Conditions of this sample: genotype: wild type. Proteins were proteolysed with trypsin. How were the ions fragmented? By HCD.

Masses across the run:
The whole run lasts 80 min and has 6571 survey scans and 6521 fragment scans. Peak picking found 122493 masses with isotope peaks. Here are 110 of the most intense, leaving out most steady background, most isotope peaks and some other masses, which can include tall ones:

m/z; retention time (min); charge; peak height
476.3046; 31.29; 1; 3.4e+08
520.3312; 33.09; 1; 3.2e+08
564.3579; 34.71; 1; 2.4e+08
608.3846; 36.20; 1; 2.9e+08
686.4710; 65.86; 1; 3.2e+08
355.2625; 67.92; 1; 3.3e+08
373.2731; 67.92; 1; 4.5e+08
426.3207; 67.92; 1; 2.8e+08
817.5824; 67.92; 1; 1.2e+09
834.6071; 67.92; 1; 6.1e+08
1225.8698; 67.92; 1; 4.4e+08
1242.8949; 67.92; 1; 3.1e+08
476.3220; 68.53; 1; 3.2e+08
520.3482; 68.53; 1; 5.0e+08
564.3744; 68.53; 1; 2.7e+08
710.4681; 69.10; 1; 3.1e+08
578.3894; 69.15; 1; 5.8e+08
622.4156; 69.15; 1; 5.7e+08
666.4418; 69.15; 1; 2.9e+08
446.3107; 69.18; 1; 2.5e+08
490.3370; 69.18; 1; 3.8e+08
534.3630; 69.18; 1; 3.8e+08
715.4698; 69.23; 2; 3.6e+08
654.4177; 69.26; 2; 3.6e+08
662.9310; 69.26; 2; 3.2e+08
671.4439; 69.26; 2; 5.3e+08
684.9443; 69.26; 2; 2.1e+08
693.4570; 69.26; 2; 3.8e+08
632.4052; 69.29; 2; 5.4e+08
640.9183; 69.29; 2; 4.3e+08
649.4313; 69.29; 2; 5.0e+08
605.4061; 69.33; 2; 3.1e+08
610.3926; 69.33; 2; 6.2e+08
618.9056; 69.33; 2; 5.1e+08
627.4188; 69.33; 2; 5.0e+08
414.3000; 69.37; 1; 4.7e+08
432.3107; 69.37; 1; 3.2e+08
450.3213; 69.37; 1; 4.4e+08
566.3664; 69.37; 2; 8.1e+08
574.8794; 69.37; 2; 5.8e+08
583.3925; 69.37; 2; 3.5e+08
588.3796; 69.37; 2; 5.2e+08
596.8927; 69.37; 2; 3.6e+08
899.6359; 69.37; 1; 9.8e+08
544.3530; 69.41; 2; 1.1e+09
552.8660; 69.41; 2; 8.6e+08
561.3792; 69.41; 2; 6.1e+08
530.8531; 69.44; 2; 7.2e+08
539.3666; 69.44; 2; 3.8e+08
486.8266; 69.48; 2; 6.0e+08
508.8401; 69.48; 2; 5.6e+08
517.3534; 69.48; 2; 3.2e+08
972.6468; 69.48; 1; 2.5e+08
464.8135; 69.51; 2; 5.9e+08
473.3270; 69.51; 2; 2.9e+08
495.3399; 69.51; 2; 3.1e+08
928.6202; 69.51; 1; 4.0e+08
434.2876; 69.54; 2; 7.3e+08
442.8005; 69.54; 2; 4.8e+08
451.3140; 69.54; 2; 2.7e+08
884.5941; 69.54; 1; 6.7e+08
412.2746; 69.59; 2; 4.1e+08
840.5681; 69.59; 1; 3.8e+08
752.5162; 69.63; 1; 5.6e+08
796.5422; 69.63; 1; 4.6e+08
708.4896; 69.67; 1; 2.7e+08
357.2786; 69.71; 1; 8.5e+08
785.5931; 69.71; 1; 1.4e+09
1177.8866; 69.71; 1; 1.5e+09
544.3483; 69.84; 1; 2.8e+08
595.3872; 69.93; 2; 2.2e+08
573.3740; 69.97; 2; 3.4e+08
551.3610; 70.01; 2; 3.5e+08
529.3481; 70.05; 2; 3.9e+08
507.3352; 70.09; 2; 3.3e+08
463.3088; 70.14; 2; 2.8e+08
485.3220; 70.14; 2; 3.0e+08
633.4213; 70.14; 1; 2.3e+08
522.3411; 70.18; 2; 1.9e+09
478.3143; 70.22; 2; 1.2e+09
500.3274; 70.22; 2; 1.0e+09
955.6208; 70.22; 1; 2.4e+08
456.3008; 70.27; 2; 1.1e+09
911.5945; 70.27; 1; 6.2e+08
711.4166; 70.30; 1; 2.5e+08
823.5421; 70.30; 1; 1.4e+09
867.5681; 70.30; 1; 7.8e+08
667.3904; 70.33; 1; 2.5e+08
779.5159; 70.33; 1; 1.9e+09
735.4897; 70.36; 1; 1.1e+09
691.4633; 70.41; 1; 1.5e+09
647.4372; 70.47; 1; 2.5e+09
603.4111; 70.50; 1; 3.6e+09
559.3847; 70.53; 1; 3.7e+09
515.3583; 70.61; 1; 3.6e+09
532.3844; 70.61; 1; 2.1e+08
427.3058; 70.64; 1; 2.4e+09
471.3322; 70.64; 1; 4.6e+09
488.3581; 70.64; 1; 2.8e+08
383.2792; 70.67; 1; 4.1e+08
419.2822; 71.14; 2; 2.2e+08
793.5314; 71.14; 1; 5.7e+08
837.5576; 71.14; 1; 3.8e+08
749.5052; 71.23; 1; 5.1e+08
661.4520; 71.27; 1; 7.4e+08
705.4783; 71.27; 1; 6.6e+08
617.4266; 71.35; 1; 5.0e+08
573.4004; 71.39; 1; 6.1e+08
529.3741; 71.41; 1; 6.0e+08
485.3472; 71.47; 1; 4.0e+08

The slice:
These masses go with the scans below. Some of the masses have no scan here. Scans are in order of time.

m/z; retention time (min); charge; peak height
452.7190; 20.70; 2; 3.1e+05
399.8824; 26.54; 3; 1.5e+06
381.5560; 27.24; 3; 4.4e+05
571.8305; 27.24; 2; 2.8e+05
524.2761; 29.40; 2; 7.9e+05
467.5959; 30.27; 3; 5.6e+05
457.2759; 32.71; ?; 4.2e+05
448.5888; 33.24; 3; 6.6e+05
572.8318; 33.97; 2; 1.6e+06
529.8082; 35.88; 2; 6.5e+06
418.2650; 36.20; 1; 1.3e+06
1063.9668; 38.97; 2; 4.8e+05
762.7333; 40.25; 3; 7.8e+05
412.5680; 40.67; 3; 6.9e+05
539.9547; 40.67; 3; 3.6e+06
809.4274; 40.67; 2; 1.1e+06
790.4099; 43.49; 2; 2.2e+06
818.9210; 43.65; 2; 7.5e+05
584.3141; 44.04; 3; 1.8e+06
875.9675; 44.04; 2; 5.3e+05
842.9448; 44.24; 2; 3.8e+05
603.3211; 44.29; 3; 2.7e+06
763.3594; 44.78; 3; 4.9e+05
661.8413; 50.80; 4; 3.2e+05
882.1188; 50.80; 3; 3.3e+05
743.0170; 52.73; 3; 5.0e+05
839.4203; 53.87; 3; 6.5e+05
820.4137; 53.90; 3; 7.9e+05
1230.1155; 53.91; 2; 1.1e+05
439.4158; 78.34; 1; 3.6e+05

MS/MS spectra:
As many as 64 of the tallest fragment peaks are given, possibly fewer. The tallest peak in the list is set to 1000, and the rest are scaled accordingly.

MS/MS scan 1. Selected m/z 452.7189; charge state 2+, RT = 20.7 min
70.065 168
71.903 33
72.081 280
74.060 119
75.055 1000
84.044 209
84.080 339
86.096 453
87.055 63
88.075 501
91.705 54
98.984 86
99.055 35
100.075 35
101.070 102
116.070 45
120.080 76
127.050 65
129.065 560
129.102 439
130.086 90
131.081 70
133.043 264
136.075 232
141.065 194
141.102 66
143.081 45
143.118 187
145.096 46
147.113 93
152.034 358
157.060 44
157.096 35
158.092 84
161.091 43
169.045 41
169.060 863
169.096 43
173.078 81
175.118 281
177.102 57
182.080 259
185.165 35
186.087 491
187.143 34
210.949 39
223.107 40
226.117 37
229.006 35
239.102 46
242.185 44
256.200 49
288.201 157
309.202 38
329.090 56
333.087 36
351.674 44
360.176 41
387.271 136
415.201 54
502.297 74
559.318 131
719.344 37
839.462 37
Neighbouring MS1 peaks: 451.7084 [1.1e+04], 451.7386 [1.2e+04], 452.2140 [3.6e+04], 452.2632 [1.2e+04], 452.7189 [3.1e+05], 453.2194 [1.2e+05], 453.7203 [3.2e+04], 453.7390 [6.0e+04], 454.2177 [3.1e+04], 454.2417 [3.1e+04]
Suggested sequence: GQC(cam)GDVLR
Estimated confidence: 99%
Marked peaks: 175.118 y1, 288.201 y2, 387.271 y3, 502.297 y4, 559.318 y5, 719.344 y6, 360.176 y6 2+, 186.087 b2, 415.201 y7-H2O 2+, 169.060 b2-NH3, 329.090 b3-NH3, 158.092 a2, 333.087 internal C(cam)GD, 72.081 immonium V, 84.044 immonium Q-NH3, 86.096 immonium L/I, 101.070 immonium Q, 133.043 immonium C(cam)

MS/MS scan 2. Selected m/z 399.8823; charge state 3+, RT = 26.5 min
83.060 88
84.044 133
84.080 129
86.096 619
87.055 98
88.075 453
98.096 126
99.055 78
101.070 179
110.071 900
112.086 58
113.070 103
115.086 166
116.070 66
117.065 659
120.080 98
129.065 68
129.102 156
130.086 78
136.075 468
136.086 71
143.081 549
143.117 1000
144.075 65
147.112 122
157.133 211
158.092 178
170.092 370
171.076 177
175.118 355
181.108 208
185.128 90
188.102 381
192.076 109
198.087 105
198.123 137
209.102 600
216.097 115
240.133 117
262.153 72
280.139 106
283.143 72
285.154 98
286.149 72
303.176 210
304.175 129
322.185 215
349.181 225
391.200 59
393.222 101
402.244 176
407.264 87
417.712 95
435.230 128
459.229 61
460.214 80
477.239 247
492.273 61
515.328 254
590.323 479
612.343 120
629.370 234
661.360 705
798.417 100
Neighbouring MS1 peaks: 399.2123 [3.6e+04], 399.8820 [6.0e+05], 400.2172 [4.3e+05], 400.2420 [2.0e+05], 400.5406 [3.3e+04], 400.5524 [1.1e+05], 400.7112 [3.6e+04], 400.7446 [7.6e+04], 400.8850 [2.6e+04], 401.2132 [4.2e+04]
Suggested sequence: (cam)-SALAHALQSSR
Estimated confidence: 70%
Marked peaks: 175.118 y1, 262.153 y2, 349.181 y3, 477.239 y4, 590.323 y5, 661.360 y6, 798.417 y7, 435.230 y8 2+, 216.097 b2, 158.092 y1-NH3, 459.229 y4-H2O, 460.214 y4-NH3, 391.200 y7-NH3 2+, 198.087 b2-H2O, 117.065 a1, 188.102 a2, 157.133 internal AL-CO, 181.108 internal AH-CO, 185.128 internal AL, 209.102 internal AH, 280.139 internal AHA, 322.185 internal LAH, 393.222 internal ALAH, 84.044 immonium Q-NH3, 86.096 immonium L/I, 101.070 immonium Q, 110.071 immonium H, 112.086 immonium R-NH3

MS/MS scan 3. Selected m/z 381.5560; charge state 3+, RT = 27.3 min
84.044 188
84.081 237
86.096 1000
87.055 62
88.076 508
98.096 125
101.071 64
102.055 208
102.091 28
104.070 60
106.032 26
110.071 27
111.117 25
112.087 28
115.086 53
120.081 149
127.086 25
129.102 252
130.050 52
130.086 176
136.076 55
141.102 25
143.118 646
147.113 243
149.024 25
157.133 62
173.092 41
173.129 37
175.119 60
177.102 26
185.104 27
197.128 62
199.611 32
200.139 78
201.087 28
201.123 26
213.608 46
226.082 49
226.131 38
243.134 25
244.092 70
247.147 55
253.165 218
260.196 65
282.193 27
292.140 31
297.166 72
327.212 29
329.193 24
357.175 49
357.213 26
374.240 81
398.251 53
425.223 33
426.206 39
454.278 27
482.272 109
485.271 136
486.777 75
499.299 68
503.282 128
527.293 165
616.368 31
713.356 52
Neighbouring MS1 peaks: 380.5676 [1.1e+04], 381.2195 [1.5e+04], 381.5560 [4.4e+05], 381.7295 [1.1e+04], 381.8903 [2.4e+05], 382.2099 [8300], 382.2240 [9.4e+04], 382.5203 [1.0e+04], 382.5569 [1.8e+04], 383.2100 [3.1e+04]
Suggested sequence: (cam)-LRAEIENIK
Estimated confidence: 85%
Marked peaks: 147.113 y1, 260.196 y2, 374.240 y3, 503.282 y4, 616.368 y5, 486.777 y8 2+, 327.212 b2, 398.251 b3, 527.293 b4, 129.102 y1-H2O, 130.086 y1-NH3, 357.213 y3-NH3, 485.271 y4-H2O, 143.118 a1, 499.299 a4, 173.092 internal AE-CO, 201.087 internal AE, 226.082 internal EN-H2O, 243.134 internal EI, 244.092 internal EN, 357.175 internal IEN, 84.044 immonium E-H2O, 84.081 immonium K-NH3, 86.096 immonium L/I, 87.055 immonium N, 102.055 immonium E, 112.087 immonium R-NH3

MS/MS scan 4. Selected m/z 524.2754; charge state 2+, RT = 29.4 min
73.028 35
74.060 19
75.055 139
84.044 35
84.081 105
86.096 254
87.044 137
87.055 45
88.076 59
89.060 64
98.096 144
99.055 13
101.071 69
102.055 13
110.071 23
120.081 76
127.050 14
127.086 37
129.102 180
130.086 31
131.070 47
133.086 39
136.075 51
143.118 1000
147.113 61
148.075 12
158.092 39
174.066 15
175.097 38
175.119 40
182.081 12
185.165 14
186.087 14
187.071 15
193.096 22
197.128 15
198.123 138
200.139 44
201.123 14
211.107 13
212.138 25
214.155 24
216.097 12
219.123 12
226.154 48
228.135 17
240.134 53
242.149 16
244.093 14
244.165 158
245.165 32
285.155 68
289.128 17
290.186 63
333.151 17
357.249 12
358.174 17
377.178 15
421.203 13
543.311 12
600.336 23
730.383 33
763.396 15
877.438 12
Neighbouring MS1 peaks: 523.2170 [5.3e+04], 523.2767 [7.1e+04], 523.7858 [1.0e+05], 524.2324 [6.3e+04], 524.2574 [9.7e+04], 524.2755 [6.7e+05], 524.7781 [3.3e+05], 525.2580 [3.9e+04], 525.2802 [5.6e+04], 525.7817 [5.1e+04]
Suggested sequence: (cam)-INYGGEIPK
Estimated confidence: 75%
Marked peaks: 147.113 y1, 244.165 y2, 357.249 y3, 543.311 y5, 600.336 y6, 763.396 y7, 877.438 y8, 285.155 b2, 129.102 y1-H2O, 130.086 y1-NH3, 226.154 y2-H2O, 143.118 a1, 187.071 internal GE, 244.093 internal GGE, 84.044 immonium E-H2O, 84.081 immonium K-NH3, 86.096 immonium L/I, 87.055 immonium N, 102.055 immonium E, 136.075 immonium Y

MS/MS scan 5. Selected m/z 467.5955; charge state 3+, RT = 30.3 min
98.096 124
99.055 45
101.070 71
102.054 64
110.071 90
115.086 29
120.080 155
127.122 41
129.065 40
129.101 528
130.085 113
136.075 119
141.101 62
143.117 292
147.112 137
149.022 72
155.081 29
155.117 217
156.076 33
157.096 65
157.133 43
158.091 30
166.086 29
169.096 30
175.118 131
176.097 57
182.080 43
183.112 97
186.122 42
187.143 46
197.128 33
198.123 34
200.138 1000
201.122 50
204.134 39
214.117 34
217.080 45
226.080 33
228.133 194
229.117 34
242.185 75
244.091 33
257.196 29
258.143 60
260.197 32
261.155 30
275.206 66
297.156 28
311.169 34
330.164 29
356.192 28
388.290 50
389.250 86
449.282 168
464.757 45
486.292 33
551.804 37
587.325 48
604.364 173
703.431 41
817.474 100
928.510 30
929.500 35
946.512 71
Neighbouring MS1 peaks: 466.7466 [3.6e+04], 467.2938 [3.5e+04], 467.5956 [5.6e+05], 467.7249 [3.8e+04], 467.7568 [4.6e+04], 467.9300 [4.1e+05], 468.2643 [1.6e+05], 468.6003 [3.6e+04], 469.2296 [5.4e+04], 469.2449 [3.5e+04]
Suggested sequence: (cam)-GLAGVENVSELKK
Estimated confidence: 70%
Marked peaks: 147.112 y1, 275.206 y2, 388.290 y3, 604.364 y5, 703.431 y6, 817.474 y7, 946.512 y8, 551.804 y10 2+, 587.325 y11 2+, 228.133 b2, 356.192 b4, 129.101 y1-H2O, 130.085 y1-NH3, 257.196 y2-H2O, 928.510 y8-H2O, 464.757 y8-H2O 2+, 200.138 a2, 330.164 internal SEL, 102.054 immonium E

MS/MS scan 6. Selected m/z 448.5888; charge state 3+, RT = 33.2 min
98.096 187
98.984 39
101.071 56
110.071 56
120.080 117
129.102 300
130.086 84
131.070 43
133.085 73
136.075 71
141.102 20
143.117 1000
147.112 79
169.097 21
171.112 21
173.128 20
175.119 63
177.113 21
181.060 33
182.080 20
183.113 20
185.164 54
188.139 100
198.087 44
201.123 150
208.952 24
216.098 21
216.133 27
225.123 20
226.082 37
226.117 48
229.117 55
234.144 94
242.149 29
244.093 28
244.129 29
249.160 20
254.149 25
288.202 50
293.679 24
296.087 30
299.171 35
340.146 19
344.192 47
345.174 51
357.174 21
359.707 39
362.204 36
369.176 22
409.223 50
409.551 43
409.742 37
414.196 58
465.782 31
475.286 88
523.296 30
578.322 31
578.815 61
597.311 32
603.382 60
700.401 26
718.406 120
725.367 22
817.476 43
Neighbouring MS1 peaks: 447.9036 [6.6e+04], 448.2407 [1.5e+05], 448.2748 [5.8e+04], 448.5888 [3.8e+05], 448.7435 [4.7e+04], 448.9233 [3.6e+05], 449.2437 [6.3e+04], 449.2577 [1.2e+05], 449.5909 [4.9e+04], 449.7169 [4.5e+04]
Suggested sequence: (cam)-LQDLVDKLQSK
Estimated confidence: 90%
Marked peaks: 147.112 y1, 234.144 y2, 362.204 y3, 475.286 y4, 603.382 y5, 718.406 y6, 359.707 y6 2+, 817.476 y7, 465.782 y8 2+, 523.296 y9 2+, 171.112 b1, 299.171 b2, 414.196 b3, 129.102 y1-H2O, 130.086 y1-NH3, 216.133 y2-H2O, 344.192 y3-H2O, 345.174 y3-NH3, 293.679 y5-NH3 2+, 700.401 y6-H2O, 578.322 y10-H2O 2+, 578.815 y10-NH3 2+, 143.117 a1, 198.087 internal QS-H2O, 201.123 internal DL-CO, 216.098 internal QS, 229.117 internal DL, 242.149 internal LQ, 244.093 internal QD, 244.129 internal DK, 357.174 internal QDL, 101.071 immonium Q

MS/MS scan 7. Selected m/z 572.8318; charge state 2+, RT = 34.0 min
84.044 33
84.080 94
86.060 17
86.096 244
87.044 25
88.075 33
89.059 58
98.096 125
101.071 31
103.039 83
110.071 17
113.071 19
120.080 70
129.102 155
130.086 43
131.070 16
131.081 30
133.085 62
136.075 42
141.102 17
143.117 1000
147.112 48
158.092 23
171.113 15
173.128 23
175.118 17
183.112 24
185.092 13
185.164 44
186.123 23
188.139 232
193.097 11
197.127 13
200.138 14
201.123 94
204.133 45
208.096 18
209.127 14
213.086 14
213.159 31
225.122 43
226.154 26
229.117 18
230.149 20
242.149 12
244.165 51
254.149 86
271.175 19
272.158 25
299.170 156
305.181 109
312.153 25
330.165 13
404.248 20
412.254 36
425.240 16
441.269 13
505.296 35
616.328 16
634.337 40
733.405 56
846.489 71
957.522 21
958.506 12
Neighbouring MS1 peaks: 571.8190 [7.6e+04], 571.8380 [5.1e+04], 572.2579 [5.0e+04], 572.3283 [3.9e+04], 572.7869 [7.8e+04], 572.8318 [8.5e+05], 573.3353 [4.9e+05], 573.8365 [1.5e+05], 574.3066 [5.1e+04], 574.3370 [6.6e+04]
Suggested sequence: (cam)-IQLVETVTGK
Estimated confidence: 90%
Marked peaks: 147.112 y1, 204.133 y2, 305.181 y3, 404.248 y4, 505.296 y5, 634.337 y6, 733.405 y7, 846.489 y8, 171.113 b1, 299.170 b2, 412.254 b3, 129.102 y1-H2O, 130.086 y1-NH3, 186.123 y2-H2O, 616.328 y6-H2O, 957.522 y9-NH3, 143.117 a1, 271.175 a2, 173.128 internal TV-CO, 183.112 internal TV-H2O, 185.164 internal LV-CO, 201.123 internal TV, 213.159 internal LV, 229.117 internal VE, 242.149 internal QL, 312.153 internal VET-H2O, 330.165 internal VET, 84.044 immonium E-H2O, 84.080 immonium K-NH3, 86.096 immonium L/I, 101.071 immonium Q

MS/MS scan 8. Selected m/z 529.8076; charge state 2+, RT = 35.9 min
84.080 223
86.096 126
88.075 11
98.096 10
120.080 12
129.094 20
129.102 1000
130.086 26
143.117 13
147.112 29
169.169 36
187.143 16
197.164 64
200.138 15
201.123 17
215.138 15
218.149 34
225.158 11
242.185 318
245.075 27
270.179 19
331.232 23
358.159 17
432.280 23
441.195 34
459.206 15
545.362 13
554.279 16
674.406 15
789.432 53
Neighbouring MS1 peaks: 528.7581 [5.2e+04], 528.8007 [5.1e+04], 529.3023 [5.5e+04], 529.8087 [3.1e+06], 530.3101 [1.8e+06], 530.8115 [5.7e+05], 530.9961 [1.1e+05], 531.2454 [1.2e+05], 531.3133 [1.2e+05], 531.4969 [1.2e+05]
Suggested sequence: (cam)-VLDELTLAK
Estimated confidence: 75%
Marked peaks: 147.112 y1, 218.149 y2, 331.232 y3, 432.280 y4, 545.362 y5, 674.406 y6, 789.432 y7, 270.179 b2, 130.086 y1-NH3, 200.138 y2-H2O, 201.123 y2-NH3, 129.102 a1, 242.185 a2, 187.143 internal LT-CO, 215.138 internal LT, 245.075 internal DE, 358.159 internal LDE, 459.206 internal DELT, 84.080 immonium K-NH3, 86.096 immonium L/I

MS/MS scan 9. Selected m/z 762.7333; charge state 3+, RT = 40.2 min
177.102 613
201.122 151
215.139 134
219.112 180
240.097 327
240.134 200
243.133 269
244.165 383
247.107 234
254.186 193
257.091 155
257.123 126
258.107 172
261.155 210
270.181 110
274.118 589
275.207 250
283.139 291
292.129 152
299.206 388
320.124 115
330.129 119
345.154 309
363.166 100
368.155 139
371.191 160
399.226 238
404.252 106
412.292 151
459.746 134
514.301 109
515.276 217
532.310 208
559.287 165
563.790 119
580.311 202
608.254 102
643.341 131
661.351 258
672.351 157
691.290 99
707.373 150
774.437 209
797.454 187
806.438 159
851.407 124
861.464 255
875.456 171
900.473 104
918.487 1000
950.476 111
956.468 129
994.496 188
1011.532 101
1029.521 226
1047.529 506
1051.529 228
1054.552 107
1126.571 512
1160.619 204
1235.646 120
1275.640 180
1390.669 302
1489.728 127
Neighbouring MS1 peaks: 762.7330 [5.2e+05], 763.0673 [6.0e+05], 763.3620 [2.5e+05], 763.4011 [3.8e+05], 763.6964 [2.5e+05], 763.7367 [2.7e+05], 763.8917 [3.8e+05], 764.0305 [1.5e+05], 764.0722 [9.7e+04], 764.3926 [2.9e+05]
Suggested sequence: (cam)-IKLEQQVDDLEGSLEQEKK
Estimated confidence: 75%
Marked peaks: 275.207 y2, 404.252 y3, 532.310 y4, 661.351 y5, 774.437 y6, 861.464 y7, 918.487 y8, 459.746 y8 2+, 1047.529 y9, 1160.619 y10, 1275.640 y11, 1390.669 y12, 1489.728 y13, 994.496 y17 2+, 299.206 b2, 412.292 b3, 797.454 b6, 399.226 b6 2+, 1011.532 b8, 1126.571 b9, 563.790 b9 2+, 514.301 y4-H2O, 515.276 y4-NH3, 643.341 y5-H2O, 900.473 y8-H2O, 1029.521 y9-H2O, 201.122 internal SL, 215.139 internal LE-CO, 240.097 internal EQ-H2O, 243.133 internal LE, 257.123 internal QQ, 258.107 internal EQ, 330.129 internal VDD, 371.191 internal LEQ

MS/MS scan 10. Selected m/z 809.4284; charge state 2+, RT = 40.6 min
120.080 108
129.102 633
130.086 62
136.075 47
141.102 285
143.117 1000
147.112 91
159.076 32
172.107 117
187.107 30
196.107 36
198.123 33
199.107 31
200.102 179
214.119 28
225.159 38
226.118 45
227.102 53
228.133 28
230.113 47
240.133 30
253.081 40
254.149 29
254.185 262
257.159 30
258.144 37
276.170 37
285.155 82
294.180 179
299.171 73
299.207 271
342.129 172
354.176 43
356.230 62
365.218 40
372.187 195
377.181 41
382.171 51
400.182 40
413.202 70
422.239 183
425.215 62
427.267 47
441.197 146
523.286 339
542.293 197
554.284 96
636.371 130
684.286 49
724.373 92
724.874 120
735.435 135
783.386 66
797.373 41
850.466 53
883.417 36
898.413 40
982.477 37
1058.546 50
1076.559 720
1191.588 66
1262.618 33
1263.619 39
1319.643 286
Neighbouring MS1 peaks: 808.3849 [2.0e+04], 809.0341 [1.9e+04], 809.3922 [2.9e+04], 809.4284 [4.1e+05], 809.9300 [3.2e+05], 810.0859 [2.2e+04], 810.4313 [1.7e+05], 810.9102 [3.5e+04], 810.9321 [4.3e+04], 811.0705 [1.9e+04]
Suggested sequence: (cam)-LKGADPEDVITGAFK
Estimated confidence: 90%
Marked peaks: 147.112 y1, 294.180 y2, 365.218 y3, 422.239 y4, 523.286 y5, 636.371 y6, 735.435 y7, 850.466 y8, 1076.559 y10, 1191.588 y11, 1262.618 y12, 1319.643 y13, 724.373 y14 2+, 299.207 b2, 356.230 b3, 427.267 b4, 542.293 b5, 883.417 b8, 982.477 b9, 129.102 y1-H2O, 130.086 y1-NH3, 276.170 y2-H2O, 1058.546 y10-H2O, 143.117 a1, 159.076 internal TG, 199.107 internal PE-CO, 227.102 internal PE, 230.113 internal TGA, 257.159 internal KGA, 342.129 internal DPE, 372.187 internal KGAD, 377.181 internal TGAF, 441.197 internal PEDV, 554.284 internal PEDVI, 120.080 immonium F, 724.874 y14 2+ 13C, 1263.619 y12 13C

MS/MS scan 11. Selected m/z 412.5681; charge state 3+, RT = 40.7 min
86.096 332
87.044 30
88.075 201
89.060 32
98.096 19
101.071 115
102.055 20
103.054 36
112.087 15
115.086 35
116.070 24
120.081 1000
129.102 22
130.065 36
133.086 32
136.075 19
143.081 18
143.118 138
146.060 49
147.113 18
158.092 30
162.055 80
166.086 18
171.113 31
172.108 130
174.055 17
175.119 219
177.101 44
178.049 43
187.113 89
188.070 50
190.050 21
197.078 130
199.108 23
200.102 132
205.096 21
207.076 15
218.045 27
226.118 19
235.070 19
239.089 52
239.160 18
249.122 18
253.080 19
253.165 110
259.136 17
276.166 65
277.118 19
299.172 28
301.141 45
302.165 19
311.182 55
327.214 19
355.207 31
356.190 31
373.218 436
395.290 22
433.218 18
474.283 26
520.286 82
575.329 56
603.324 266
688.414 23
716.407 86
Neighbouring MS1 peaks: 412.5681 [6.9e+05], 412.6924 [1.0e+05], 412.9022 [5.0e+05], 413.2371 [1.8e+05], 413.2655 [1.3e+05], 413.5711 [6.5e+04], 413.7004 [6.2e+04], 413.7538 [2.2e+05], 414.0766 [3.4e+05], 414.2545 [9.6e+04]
Suggested sequence: (cam)-IRFEIFPTR
Estimated confidence: 80%
Marked peaks: 175.119 y1, 276.166 y2, 373.218 y3, 187.113 y3 2+, 520.286 y4, 171.113 b1, 327.214 b2, 474.283 b3, 603.324 b4, 302.165 b4 2+, 716.407 b5, 158.092 y1-NH3, 259.136 y2-NH3, 355.207 y3-H2O, 356.190 y3-NH3, 143.118 a1, 575.329 a4, 688.414 a5, 199.108 internal PT, 249.122 internal FE-CO, 277.118 internal FE, 433.218 internal RFE, 86.096 immonium L/I, 102.055 immonium E, 112.087 immonium R-NH3, 120.081 immonium F

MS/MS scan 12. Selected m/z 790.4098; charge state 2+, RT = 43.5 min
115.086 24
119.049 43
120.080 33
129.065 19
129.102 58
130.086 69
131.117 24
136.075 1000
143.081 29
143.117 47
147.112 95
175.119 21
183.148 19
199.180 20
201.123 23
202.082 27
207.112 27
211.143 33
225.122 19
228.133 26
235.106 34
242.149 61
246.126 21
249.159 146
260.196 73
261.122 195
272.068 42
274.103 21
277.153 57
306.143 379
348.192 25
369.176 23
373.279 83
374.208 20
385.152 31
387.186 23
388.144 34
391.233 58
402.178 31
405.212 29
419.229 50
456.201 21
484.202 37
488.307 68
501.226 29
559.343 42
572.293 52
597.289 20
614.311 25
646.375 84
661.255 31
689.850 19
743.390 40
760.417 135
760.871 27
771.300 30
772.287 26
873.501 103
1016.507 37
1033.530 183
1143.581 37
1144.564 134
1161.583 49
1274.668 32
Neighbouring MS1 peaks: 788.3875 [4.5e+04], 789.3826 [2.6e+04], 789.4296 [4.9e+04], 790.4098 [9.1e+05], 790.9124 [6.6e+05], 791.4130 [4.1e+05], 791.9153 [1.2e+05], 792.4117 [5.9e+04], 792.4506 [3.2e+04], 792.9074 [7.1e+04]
Suggested sequence: AAYLQC(cam)LNSADLLK
Estimated confidence: 99%
Marked peaks: 147.112 y1, 260.196 y2, 373.279 y3, 488.307 y4, 559.343 y5, 646.375 y6, 760.417 y7, 873.501 y8, 1033.530 y9, 1161.583 y10, 1274.668 y11, 143.081 b2, 306.143 b3, 419.229 b4, 129.102 y1-H2O, 130.086 y1-NH3, 743.390 y7-NH3, 1016.507 y9-NH3, 1143.581 y10-H2O, 1144.564 y10-NH3, 572.293 y10-H2O 2+, 115.086 a2, 391.233 a4, 202.082 internal NS, 207.112 internal AY-CO, 228.133 internal LN, 235.106 internal AY, 242.149 internal LQ, 249.159 internal YL-CO, 274.103 internal SAD, 277.153 internal YL, 348.192 internal AYL, 387.186 internal SADL, 388.144 internal NSAD, 402.178 internal LQC(cam), 405.212 internal YLQ, 136.075 immonium Y

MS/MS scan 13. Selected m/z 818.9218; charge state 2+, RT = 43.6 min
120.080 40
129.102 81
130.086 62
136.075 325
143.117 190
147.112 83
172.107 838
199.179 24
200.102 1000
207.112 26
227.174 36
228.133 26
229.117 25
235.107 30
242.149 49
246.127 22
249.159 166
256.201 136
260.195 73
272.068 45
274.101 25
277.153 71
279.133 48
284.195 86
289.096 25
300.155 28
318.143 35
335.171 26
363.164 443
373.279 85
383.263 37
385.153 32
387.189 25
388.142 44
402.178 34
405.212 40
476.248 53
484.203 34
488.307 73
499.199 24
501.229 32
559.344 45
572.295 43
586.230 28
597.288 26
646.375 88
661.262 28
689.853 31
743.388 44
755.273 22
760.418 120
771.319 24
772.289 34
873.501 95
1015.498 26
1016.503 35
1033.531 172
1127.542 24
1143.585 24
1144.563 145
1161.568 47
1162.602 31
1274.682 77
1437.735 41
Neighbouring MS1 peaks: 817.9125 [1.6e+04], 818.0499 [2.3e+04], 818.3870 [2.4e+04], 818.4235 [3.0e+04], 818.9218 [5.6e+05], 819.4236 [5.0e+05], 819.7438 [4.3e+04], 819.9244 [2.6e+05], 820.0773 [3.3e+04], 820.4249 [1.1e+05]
Compared with scan 12, the neutral mass is about 57.02 Da heavier. Recurring here: that scan's y3, y4, y5, y6, y7, y8, y9 and y11. Shifted by that mass: that scan's b2 to 200.102, b3 to 363.164, b4 to 476.248.
Suggested sequence: (cam)-AAYLQC(cam)LNSADLLK
Estimated confidence: 75%
Marked peaks: 147.112 y1, 260.195 y2, 373.279 y3, 488.307 y4, 559.344 y5, 646.375 y6, 760.418 y7, 873.501 y8, 1033.531 y9, 1274.682 y11, 1437.735 y12, 200.102 b2, 363.164 b3, 476.248 b4, 129.102 y1-H2O, 130.086 y1-NH3, 743.388 y7-NH3, 1016.503 y9-NH3, 1143.585 y10-H2O, 1144.563 y10-NH3, 572.295 y10-H2O 2+, 172.107 a2, 335.171 a3, 199.179 internal LL-CO, 207.112 internal AY-CO, 227.174 internal LL, 228.133 internal LN, 229.117 internal DL, 235.107 internal AY, 242.149 internal LQ, 249.159 internal YL-CO, 274.101 internal SAD, 277.153 internal YL, 289.096 internal QC(cam), 300.155 internal ADL, 387.189 internal SADL, 388.142 internal NSAD, 402.178 internal LQC(cam), 405.212 internal YLQ, 136.075 immonium Y

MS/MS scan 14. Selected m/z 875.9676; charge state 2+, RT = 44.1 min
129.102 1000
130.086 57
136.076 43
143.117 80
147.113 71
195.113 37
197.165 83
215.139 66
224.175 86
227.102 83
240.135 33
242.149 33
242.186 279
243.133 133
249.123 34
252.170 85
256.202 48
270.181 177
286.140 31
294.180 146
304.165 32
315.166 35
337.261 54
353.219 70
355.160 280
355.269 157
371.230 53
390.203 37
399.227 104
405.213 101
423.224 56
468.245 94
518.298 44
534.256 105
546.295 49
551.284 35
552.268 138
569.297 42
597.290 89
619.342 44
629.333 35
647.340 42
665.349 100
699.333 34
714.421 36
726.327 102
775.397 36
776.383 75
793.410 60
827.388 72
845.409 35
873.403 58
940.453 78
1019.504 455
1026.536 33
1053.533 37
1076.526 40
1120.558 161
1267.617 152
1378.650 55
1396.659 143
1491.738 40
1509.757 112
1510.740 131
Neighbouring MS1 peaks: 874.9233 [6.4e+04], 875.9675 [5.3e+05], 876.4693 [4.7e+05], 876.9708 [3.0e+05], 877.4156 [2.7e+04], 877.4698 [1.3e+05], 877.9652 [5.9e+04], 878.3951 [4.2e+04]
Suggested sequence: IKIEFTPEQIEEFK
Estimated confidence: 99%
Marked peaks: 147.113 y1, 294.180 y2, 423.224 y3, 552.268 y4, 665.349 y5, 793.410 y6, 1019.504 y8, 1120.558 y9, 1267.617 y10, 1396.659 y11, 1509.757 y12, 242.186 b2, 355.269 b3, 129.102 y1-H2O, 130.086 y1-NH3, 405.213 y3-H2O, 534.256 y4-H2O, 647.340 y5-H2O, 775.397 y6-H2O, 776.383 y6-NH3, 1378.650 y11-H2O, 1491.738 y12-H2O, 224.175 b2-H2O, 337.261 b3-H2O, 714.421 b6-H2O, 215.139 internal IE-CO, 227.102 internal PE, 242.149 internal QI, 243.133 internal IE, 249.123 internal FT, 353.219 internal KIE-H2O, 355.160 internal PEQ, 371.230 internal KIE, 390.203 internal IEF, 468.245 internal PEQI, 518.298 internal KIEF, 597.290 internal PEQIE, 726.327 internal PEQIEE

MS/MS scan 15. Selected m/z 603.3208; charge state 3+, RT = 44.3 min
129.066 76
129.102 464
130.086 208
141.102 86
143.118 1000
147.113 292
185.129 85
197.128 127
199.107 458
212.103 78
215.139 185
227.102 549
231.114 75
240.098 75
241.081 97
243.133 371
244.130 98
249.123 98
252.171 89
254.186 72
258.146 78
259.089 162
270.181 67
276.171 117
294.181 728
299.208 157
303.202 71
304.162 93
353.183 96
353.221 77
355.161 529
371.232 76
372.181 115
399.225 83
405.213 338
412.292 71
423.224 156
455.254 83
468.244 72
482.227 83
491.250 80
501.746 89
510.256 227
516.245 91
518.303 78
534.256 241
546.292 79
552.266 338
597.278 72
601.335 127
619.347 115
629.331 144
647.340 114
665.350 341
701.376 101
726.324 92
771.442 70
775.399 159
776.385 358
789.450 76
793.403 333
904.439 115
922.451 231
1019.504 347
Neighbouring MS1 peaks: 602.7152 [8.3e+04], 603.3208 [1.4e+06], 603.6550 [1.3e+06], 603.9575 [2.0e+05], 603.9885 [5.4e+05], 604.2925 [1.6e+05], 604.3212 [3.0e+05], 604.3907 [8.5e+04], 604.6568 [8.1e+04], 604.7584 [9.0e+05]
Against scan 14, this peptide measures about 57.02 Da heavier. Shared peaks include that scan's y1, y2, y3, y4, y5, y6 and y8. Moved by the same mass: scan 14's b2 to 299.208, b3 to 412.292.
Suggested sequence: (cam)-IKIEFTPEQIEEFK
Estimated confidence: 70%
Marked peaks: 147.113 y1, 294.181 y2, 423.224 y3, 552.266 y4, 665.350 y5, 793.403 y6, 922.451 y7, 1019.504 y8, 510.256 y8 2+, 299.208 b2, 412.292 b3, 789.450 b6, 129.102 y1-H2O, 130.086 y1-NH3, 276.171 y2-H2O, 405.213 y3-H2O, 534.256 y4-H2O, 647.340 y5-H2O, 775.399 y6-H2O, 776.385 y6-NH3, 904.439 y7-H2O, 501.746 y8-NH3 2+, 141.102 b2-H2O 2+, 771.442 b6-H2O, 143.118 a1, 199.107 internal TP, 215.139 internal IE-CO, 227.102 internal PE, 231.114 internal FT-H2O, 243.133 internal IE, 249.123 internal FT, 355.161 internal PEQ, 468.244 internal PEQI, 491.250 internal IEFT

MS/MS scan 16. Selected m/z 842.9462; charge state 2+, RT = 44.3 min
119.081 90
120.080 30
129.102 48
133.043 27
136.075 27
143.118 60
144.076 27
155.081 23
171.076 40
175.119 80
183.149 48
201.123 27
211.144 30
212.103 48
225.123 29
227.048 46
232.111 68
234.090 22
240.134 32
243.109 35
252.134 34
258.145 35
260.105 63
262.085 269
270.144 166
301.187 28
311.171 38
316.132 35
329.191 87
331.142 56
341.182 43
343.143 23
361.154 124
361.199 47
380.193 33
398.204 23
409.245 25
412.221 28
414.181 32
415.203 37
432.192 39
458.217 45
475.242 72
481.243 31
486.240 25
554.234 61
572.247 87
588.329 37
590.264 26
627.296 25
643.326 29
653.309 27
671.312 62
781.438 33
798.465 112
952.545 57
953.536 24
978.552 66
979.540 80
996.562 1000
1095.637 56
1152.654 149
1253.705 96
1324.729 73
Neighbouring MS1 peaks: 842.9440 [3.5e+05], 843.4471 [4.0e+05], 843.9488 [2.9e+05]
Suggested sequence: TC(cam)VATGVPTPIINWR
Estimated confidence: 99%
Marked peaks: 175.119 y1, 361.199 y2, 475.242 y3, 588.329 y4, 798.465 y6, 996.562 y8, 1095.637 y9, 1152.654 y10, 1253.705 y11, 1324.729 y12, 262.085 b2, 361.154 b3, 432.192 b4, 590.264 b6, 458.217 y3-NH3, 781.438 y6-NH3, 978.552 y8-H2O, 979.540 y8-NH3, 343.143 b3-H2O, 414.181 b4-H2O, 572.247 b6-H2O, 671.312 b7-H2O, 234.090 a2, 183.149 internal PI-CO, 211.144 internal PI, 232.111 internal C(cam)V-CO, 240.134 internal TGV-H2O, 258.145 internal TGV, 260.105 internal C(cam)V, 331.142 internal C(cam)VA, 409.245 internal PTPI, 133.043 immonium C(cam)

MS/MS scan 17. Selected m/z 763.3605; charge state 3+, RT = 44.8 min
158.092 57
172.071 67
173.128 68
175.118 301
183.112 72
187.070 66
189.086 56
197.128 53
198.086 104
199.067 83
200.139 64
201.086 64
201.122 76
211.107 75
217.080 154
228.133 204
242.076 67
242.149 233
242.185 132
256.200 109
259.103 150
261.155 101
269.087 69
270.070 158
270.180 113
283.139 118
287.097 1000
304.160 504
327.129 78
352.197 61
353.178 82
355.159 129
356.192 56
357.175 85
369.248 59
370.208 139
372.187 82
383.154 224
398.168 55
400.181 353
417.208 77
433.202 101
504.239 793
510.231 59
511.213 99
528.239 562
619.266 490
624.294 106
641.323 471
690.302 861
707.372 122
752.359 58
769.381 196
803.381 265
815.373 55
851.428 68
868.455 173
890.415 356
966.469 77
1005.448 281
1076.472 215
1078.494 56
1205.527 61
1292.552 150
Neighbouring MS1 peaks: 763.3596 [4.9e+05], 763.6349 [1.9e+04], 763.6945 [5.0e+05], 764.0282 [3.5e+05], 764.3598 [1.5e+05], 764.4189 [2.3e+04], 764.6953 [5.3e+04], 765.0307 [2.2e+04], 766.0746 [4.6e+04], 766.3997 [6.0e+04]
Suggested sequence: (cam)-NDLQLQVQSEADSLADAEER
Estimated confidence: 80%
Marked peaks: 175.118 y1, 304.160 y2, 433.202 y3, 504.239 y4, 619.266 y5, 690.302 y6, 803.381 y7, 890.415 y8, 1005.448 y9, 1076.472 y10, 1205.527 y11, 1292.552 y12, 172.071 b1, 287.097 b2, 400.181 b3, 528.239 b4, 641.323 b5, 769.381 b6, 868.455 b7, 158.092 y1-NH3, 815.373 y15-H2O 2+, 269.087 b2-H2O, 270.070 b2-NH3, 383.154 b3-NH3, 510.231 b4-H2O, 511.213 b4-NH3, 624.294 b5-NH3, 752.359 b6-NH3, 851.428 b7-NH3, 259.103 a2, 372.187 a3, 173.128 internal SL-CO, 183.112 internal SL-H2O, 187.070 internal AD, 189.086 internal SE-CO, 200.139 internal QV-CO, 201.086 internal EA, 201.122 internal SL, 217.080 internal SE, 228.133 internal QV, 242.149 internal LQ, 356.192 internal QVQ, 357.175 internal DLQ, 370.208 internal QLQ

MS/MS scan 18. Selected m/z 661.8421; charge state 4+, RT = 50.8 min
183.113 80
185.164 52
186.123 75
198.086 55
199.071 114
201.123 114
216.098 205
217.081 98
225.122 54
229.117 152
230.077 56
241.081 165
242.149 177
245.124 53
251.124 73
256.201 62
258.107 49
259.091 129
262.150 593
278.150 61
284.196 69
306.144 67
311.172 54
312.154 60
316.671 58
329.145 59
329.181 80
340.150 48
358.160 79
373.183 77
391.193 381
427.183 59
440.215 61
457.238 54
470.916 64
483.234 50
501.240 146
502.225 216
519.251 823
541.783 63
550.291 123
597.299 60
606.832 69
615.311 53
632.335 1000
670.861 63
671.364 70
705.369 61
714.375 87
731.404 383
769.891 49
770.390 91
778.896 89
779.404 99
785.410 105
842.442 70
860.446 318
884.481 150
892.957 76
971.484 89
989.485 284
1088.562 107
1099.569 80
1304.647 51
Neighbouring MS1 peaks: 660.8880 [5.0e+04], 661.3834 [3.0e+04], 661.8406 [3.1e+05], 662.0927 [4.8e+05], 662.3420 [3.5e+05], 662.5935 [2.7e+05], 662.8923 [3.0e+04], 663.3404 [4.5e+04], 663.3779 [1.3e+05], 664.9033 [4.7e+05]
Suggested sequence: (cam)-KKLENDVSQLQSEVEEVIQESR
Estimated confidence: 65%
Marked peaks: 262.150 y2, 391.193 y3, 519.251 y4, 632.335 y5, 316.671 y5 2+, 731.404 y6, 860.446 y7, 989.485 y8, 1088.562 y9, 186.123 b1, 785.410 b6, 884.481 b7, 1099.569 b9, 550.291 b9 2+, 606.832 b10 2+, 670.861 b11 2+, 714.375 b12 2+, 778.896 b13 2+, 892.957 b15 2+, 245.124 y2-NH3, 373.183 y3-H2O, 501.240 y4-H2O, 502.225 y4-NH3, 251.124 y4-H2O 2+, 615.311 y5-NH3, 842.442 y7-H2O, 971.484 y8-H2O, 705.369 b12-H2O 2+, 769.891 b13-H2O 2+, 770.390 b13-NH3 2+, 198.086 internal SQ-H2O, 199.071 internal SE-H2O, 201.123 internal EV-CO, 216.098 internal SQ, 217.081 internal SE, 229.117 internal EV, 230.077 internal ND, 241.081 internal EE-H2O, 242.149 internal QL, 258.107 internal QE, 259.091 internal EE, 311.172 internal SQL-H2O, 329.145 internal NDV, 329.181 internal SQL, 340.150 internal EVE-H2O, 358.160 internal EVE, 457.238 internal SQLQ, 671.364 b11 2+ 13C, 779.404 b13 2+ 13C

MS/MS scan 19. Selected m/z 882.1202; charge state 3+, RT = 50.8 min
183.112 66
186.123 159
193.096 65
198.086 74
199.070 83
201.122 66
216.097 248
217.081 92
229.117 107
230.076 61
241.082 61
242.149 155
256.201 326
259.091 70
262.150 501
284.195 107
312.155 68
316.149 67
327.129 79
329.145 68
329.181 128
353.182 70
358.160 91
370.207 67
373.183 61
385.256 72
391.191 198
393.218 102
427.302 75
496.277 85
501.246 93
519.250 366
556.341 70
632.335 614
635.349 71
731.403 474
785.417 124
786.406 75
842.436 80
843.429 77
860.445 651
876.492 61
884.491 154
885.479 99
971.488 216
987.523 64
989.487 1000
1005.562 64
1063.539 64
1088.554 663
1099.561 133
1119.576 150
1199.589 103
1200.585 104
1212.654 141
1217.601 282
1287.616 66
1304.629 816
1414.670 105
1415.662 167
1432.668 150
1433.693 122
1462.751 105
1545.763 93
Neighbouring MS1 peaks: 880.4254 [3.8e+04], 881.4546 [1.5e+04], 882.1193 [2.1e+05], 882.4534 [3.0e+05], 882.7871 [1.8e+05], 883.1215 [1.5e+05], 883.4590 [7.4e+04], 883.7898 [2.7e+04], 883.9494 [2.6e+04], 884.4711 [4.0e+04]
Suggested sequence: (cam)-KKLENDVSQLQSEVEEVIQESR
Estimated confidence: 90%
Marked peaks: 262.150 y2, 391.191 y3, 519.250 y4, 632.335 y5, 731.403 y6, 860.445 y7, 989.487 y8, 1088.554 y9, 1217.601 y10, 1304.629 y11, 1545.763 y13, 186.123 b1, 427.302 b3, 556.341 b4, 785.417 b6, 1099.561 b9, 1212.654 b10, 1063.539 b18 2+, 373.183 y3-H2O, 501.246 y4-H2O, 842.436 y7-H2O, 1199.589 y10-H2O, 1414.670 y12-H2O, 1415.662 y12-NH3, 198.086 internal SQ-H2O, 199.070 internal SE-H2O, 201.122 internal EV-CO, 216.097 internal SQ, 217.081 internal SE, 229.117 internal EV, 230.076 internal ND, 241.082 internal EE-H2O, 242.149 internal QL, 259.091 internal EE, 316.149 internal SEV, 329.145 internal NDV, 329.181 internal SQL, 358.160 internal EVE, 370.207 internal QLQ, 1200.585 y10-H2O 13C

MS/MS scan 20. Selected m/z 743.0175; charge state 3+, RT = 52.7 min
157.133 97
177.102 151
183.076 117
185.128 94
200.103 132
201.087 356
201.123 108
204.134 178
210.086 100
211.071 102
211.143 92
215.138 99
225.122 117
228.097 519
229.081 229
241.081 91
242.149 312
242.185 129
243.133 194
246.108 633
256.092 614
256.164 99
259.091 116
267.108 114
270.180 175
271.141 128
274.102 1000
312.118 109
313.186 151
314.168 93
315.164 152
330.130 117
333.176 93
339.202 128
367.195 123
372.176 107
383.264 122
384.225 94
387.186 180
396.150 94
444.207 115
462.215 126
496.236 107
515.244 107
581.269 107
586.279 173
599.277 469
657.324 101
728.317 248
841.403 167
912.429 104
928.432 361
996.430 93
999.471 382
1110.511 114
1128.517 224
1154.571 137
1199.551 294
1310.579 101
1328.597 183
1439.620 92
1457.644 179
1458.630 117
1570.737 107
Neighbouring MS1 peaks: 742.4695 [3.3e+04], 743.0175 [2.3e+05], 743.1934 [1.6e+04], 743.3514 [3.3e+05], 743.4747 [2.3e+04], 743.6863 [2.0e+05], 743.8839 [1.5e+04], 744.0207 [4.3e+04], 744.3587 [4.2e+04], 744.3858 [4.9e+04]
Suggested sequence: (cam)-SELQAALEEAEASLEHEEGK
Estimated confidence: 35%
Other candidates: (cam)-SEIQAALEEAEASLEHEEGK, 35%
I/L variants: identical fragment masses.
Marked peaks, assuming the first: 204.134 y2, 333.176 y3, 462.215 y4, 599.277 y5, 728.317 y6, 841.403 y7, 928.432 y8, 999.471 y9, 1128.517 y10, 1199.551 y11, 1328.597 y12, 1457.644 y13, 274.102 b2, 387.186 b3, 515.244 b4, 586.279 b5, 657.324 b6, 315.164 y3-H2O, 444.207 y4-H2O, 581.269 y5-H2O, 1110.511 y10-H2O, 1310.579 y12-H2O, 1439.620 y13-H2O, 256.092 b2-H2O, 246.108 a2, 157.133 internal AL-CO, 183.076 internal EA-H2O, 185.128 internal AL, 200.103 internal QA, 201.087 internal EA, 201.123 internal SL, 215.138 internal EL-CO, 225.122 internal EL-H2O, 241.081 internal EE-H2O, 242.149 internal LQ, 243.133 internal EL, 256.164 internal AAL, 259.091 internal EE, 267.108 internal EH, 271.141 internal QAA, 312.118 internal EEA-H2O, 313.186 internal LQA, 314.168 internal ALE, 330.130 internal EEA, 372.176 internal LEE, 384.225 internal LQAA, 396.150 internal EHE

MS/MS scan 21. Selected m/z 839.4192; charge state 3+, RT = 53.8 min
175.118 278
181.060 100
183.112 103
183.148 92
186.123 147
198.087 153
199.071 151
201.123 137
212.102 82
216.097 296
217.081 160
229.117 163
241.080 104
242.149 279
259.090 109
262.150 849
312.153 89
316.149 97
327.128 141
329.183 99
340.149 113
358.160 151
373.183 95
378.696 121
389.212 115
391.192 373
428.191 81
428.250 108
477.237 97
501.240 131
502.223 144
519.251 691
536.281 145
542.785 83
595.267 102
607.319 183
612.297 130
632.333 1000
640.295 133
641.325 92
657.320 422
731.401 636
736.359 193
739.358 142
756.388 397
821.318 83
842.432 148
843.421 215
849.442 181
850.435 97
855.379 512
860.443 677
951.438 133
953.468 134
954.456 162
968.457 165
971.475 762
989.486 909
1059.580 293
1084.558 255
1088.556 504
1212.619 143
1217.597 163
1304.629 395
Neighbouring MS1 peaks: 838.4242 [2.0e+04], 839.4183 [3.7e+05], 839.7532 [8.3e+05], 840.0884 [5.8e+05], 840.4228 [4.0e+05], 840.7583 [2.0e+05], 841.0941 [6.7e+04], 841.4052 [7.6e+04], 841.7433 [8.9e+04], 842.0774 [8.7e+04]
Compared with scan 19, the neutral mass is about 128.10 Da lighter. Recurring here: scan 19's y4, y5, y6, y7, y8, y9, y10 and y11. Shifted by that mass: scan 19's b6 to 657.320 (b5 here), b9 to 971.475 (b8 here), b10 to 1084.558 (b9 here).
Suggested sequence: (cam)-KLENDVSQLQSEVEEVIQESR
Estimated confidence: 90%
Marked peaks: 175.118 y1, 262.150 y2, 391.192 y3, 519.251 y4, 632.333 y5, 731.401 y6, 860.443 y7, 989.486 y8, 1088.556 y9, 1217.597 y10, 1304.629 y11, 186.123 b1, 428.250 b3, 657.320 b5, 756.388 b6, 378.696 b6 2+, 843.421 b7, 971.475 b8, 1084.558 b9, 542.785 b9 2+, 1212.619 b10, 373.183 y3-H2O, 501.240 y4-H2O, 502.223 y4-NH3, 842.432 y7-H2O, 640.295 b5-NH3, 739.358 b6-NH3, 953.468 b8-H2O, 954.456 b8-NH3, 477.237 b8-H2O 2+, 641.325 b11-H2O 2+, 198.087 internal SQ-H2O, 199.071 internal SE-H2O, 201.123 internal EV-CO, 216.097 internal SQ, 217.081 internal SE, 229.117 internal EV, 241.080 internal EE-H2O, 242.149 internal QL, 259.090 internal EE, 316.149 internal SEV, 329.183 internal SQL, 340.149 internal EVE-H2O, 358.160 internal EVE

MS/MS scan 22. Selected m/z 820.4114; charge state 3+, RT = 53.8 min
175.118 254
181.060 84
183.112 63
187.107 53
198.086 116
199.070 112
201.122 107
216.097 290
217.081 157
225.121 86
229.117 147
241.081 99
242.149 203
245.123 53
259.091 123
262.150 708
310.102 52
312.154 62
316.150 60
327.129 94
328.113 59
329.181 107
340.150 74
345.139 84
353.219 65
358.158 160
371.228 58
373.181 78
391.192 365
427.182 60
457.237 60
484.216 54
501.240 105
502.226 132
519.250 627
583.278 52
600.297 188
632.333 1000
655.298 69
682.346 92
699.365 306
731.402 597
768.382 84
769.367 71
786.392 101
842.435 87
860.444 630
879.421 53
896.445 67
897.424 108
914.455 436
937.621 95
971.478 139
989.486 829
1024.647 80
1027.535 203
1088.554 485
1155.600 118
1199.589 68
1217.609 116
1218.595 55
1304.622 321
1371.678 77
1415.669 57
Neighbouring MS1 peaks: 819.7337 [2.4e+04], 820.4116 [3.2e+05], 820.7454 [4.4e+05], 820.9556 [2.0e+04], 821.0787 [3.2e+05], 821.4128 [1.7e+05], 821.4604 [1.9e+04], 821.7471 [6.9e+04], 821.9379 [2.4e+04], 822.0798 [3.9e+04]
Compared with scan 21, the neutral mass is about 57.02 Da lighter. Shared peaks include scan 21's y3, y4, y5, y6, y7, y8, y9 and y11. Shifted by that mass: scan 21's b3 to 371.228, b5 to 600.297, b6 to 699.365, b7 to 786.392, b8 to 914.455.
Suggested sequence: KLENDVSQLQSEVEEVIQESR
Estimated confidence: 99%
Marked peaks: 175.118 y1, 262.150 y2, 391.192 y3, 519.250 y4, 632.333 y5, 731.402 y6, 860.444 y7, 989.486 y8, 1088.554 y9, 1304.622 y11, 371.228 b3, 600.297 b5, 699.365 b6, 786.392 b7, 914.455 b8, 1027.535 b9, 1155.600 b10, 1371.678 b12, 245.123 y2-NH3, 373.181 y3-H2O, 501.240 y4-H2O, 502.226 y4-NH3, 842.435 y7-H2O, 971.478 y8-H2O, 1199.589 y10-H2O, 1415.669 y12-NH3, 353.219 b3-H2O, 768.382 b7-H2O, 769.367 b7-NH3, 896.445 b8-H2O, 897.424 b8-NH3, 187.107 internal VS, 198.086 internal SQ-H2O, 199.070 internal SE-H2O, 201.122 internal EV-CO, 216.097 internal SQ, 217.081 internal SE, 229.117 internal EV, 241.081 internal EE-H2O, 242.149 internal QL, 259.091 internal EE, 316.150 internal SEV, 327.129 internal QSE-H2O, 329.181 internal SQL, 340.150 internal EVE-H2O, 345.139 internal QSE, 358.158 internal EVE, 457.237 internal SQLQ

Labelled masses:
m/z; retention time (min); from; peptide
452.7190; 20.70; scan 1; GQC(cam)GDVLR
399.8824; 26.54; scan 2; (cam)-SALAHALQSSR (uncertain)
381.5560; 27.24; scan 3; (cam)-LRAEIENIK
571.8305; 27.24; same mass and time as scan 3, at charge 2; (cam)-LRAEIENIK
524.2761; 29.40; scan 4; (cam)-INYGGEIPK (uncertain)
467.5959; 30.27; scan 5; (cam)-GLAGVENVSELKK (uncertain)
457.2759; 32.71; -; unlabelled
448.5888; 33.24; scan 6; (cam)-LQDLVDKLQSK
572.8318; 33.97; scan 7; (cam)-IQLVETVTGK
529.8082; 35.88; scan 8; (cam)-VLDELTLAK (uncertain)
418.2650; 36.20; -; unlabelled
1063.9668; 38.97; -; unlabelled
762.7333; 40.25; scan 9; (cam)-IKLEQQVDDLEGSLEQEKK (uncertain)
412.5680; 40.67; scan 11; (cam)-IRFEIFPTR (uncertain)
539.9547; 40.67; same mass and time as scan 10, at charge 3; (cam)-LKGADPEDVITGAFK
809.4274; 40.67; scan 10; (cam)-LKGADPEDVITGAFK
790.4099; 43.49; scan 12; AAYLQC(cam)LNSADLLK
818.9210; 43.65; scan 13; (cam)-AAYLQC(cam)LNSADLLK (uncertain)
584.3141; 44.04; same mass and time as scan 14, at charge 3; IKIEFTPEQIEEFK
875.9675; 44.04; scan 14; IKIEFTPEQIEEFK
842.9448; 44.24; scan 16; TC(cam)VATGVPTPIINWR
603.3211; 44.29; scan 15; (cam)-IKIEFTPEQIEEFK (uncertain)
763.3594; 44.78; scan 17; (cam)-NDLQLQVQSEADSLADAEER (uncertain)
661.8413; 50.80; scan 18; (cam)-KKLENDVSQLQSEVEEVIQESR (uncertain)
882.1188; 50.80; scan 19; (cam)-KKLENDVSQLQSEVEEVIQESR
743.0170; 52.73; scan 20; (cam)-SELQAALEEAEASLEHEEGK (only a guess)
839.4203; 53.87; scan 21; (cam)-KLENDVSQLQSEVEEVIQESR
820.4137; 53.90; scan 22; KLENDVSQLQSEVEEVIQESR
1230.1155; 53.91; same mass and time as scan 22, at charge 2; KLENDVSQLQSEVEEVIQESR
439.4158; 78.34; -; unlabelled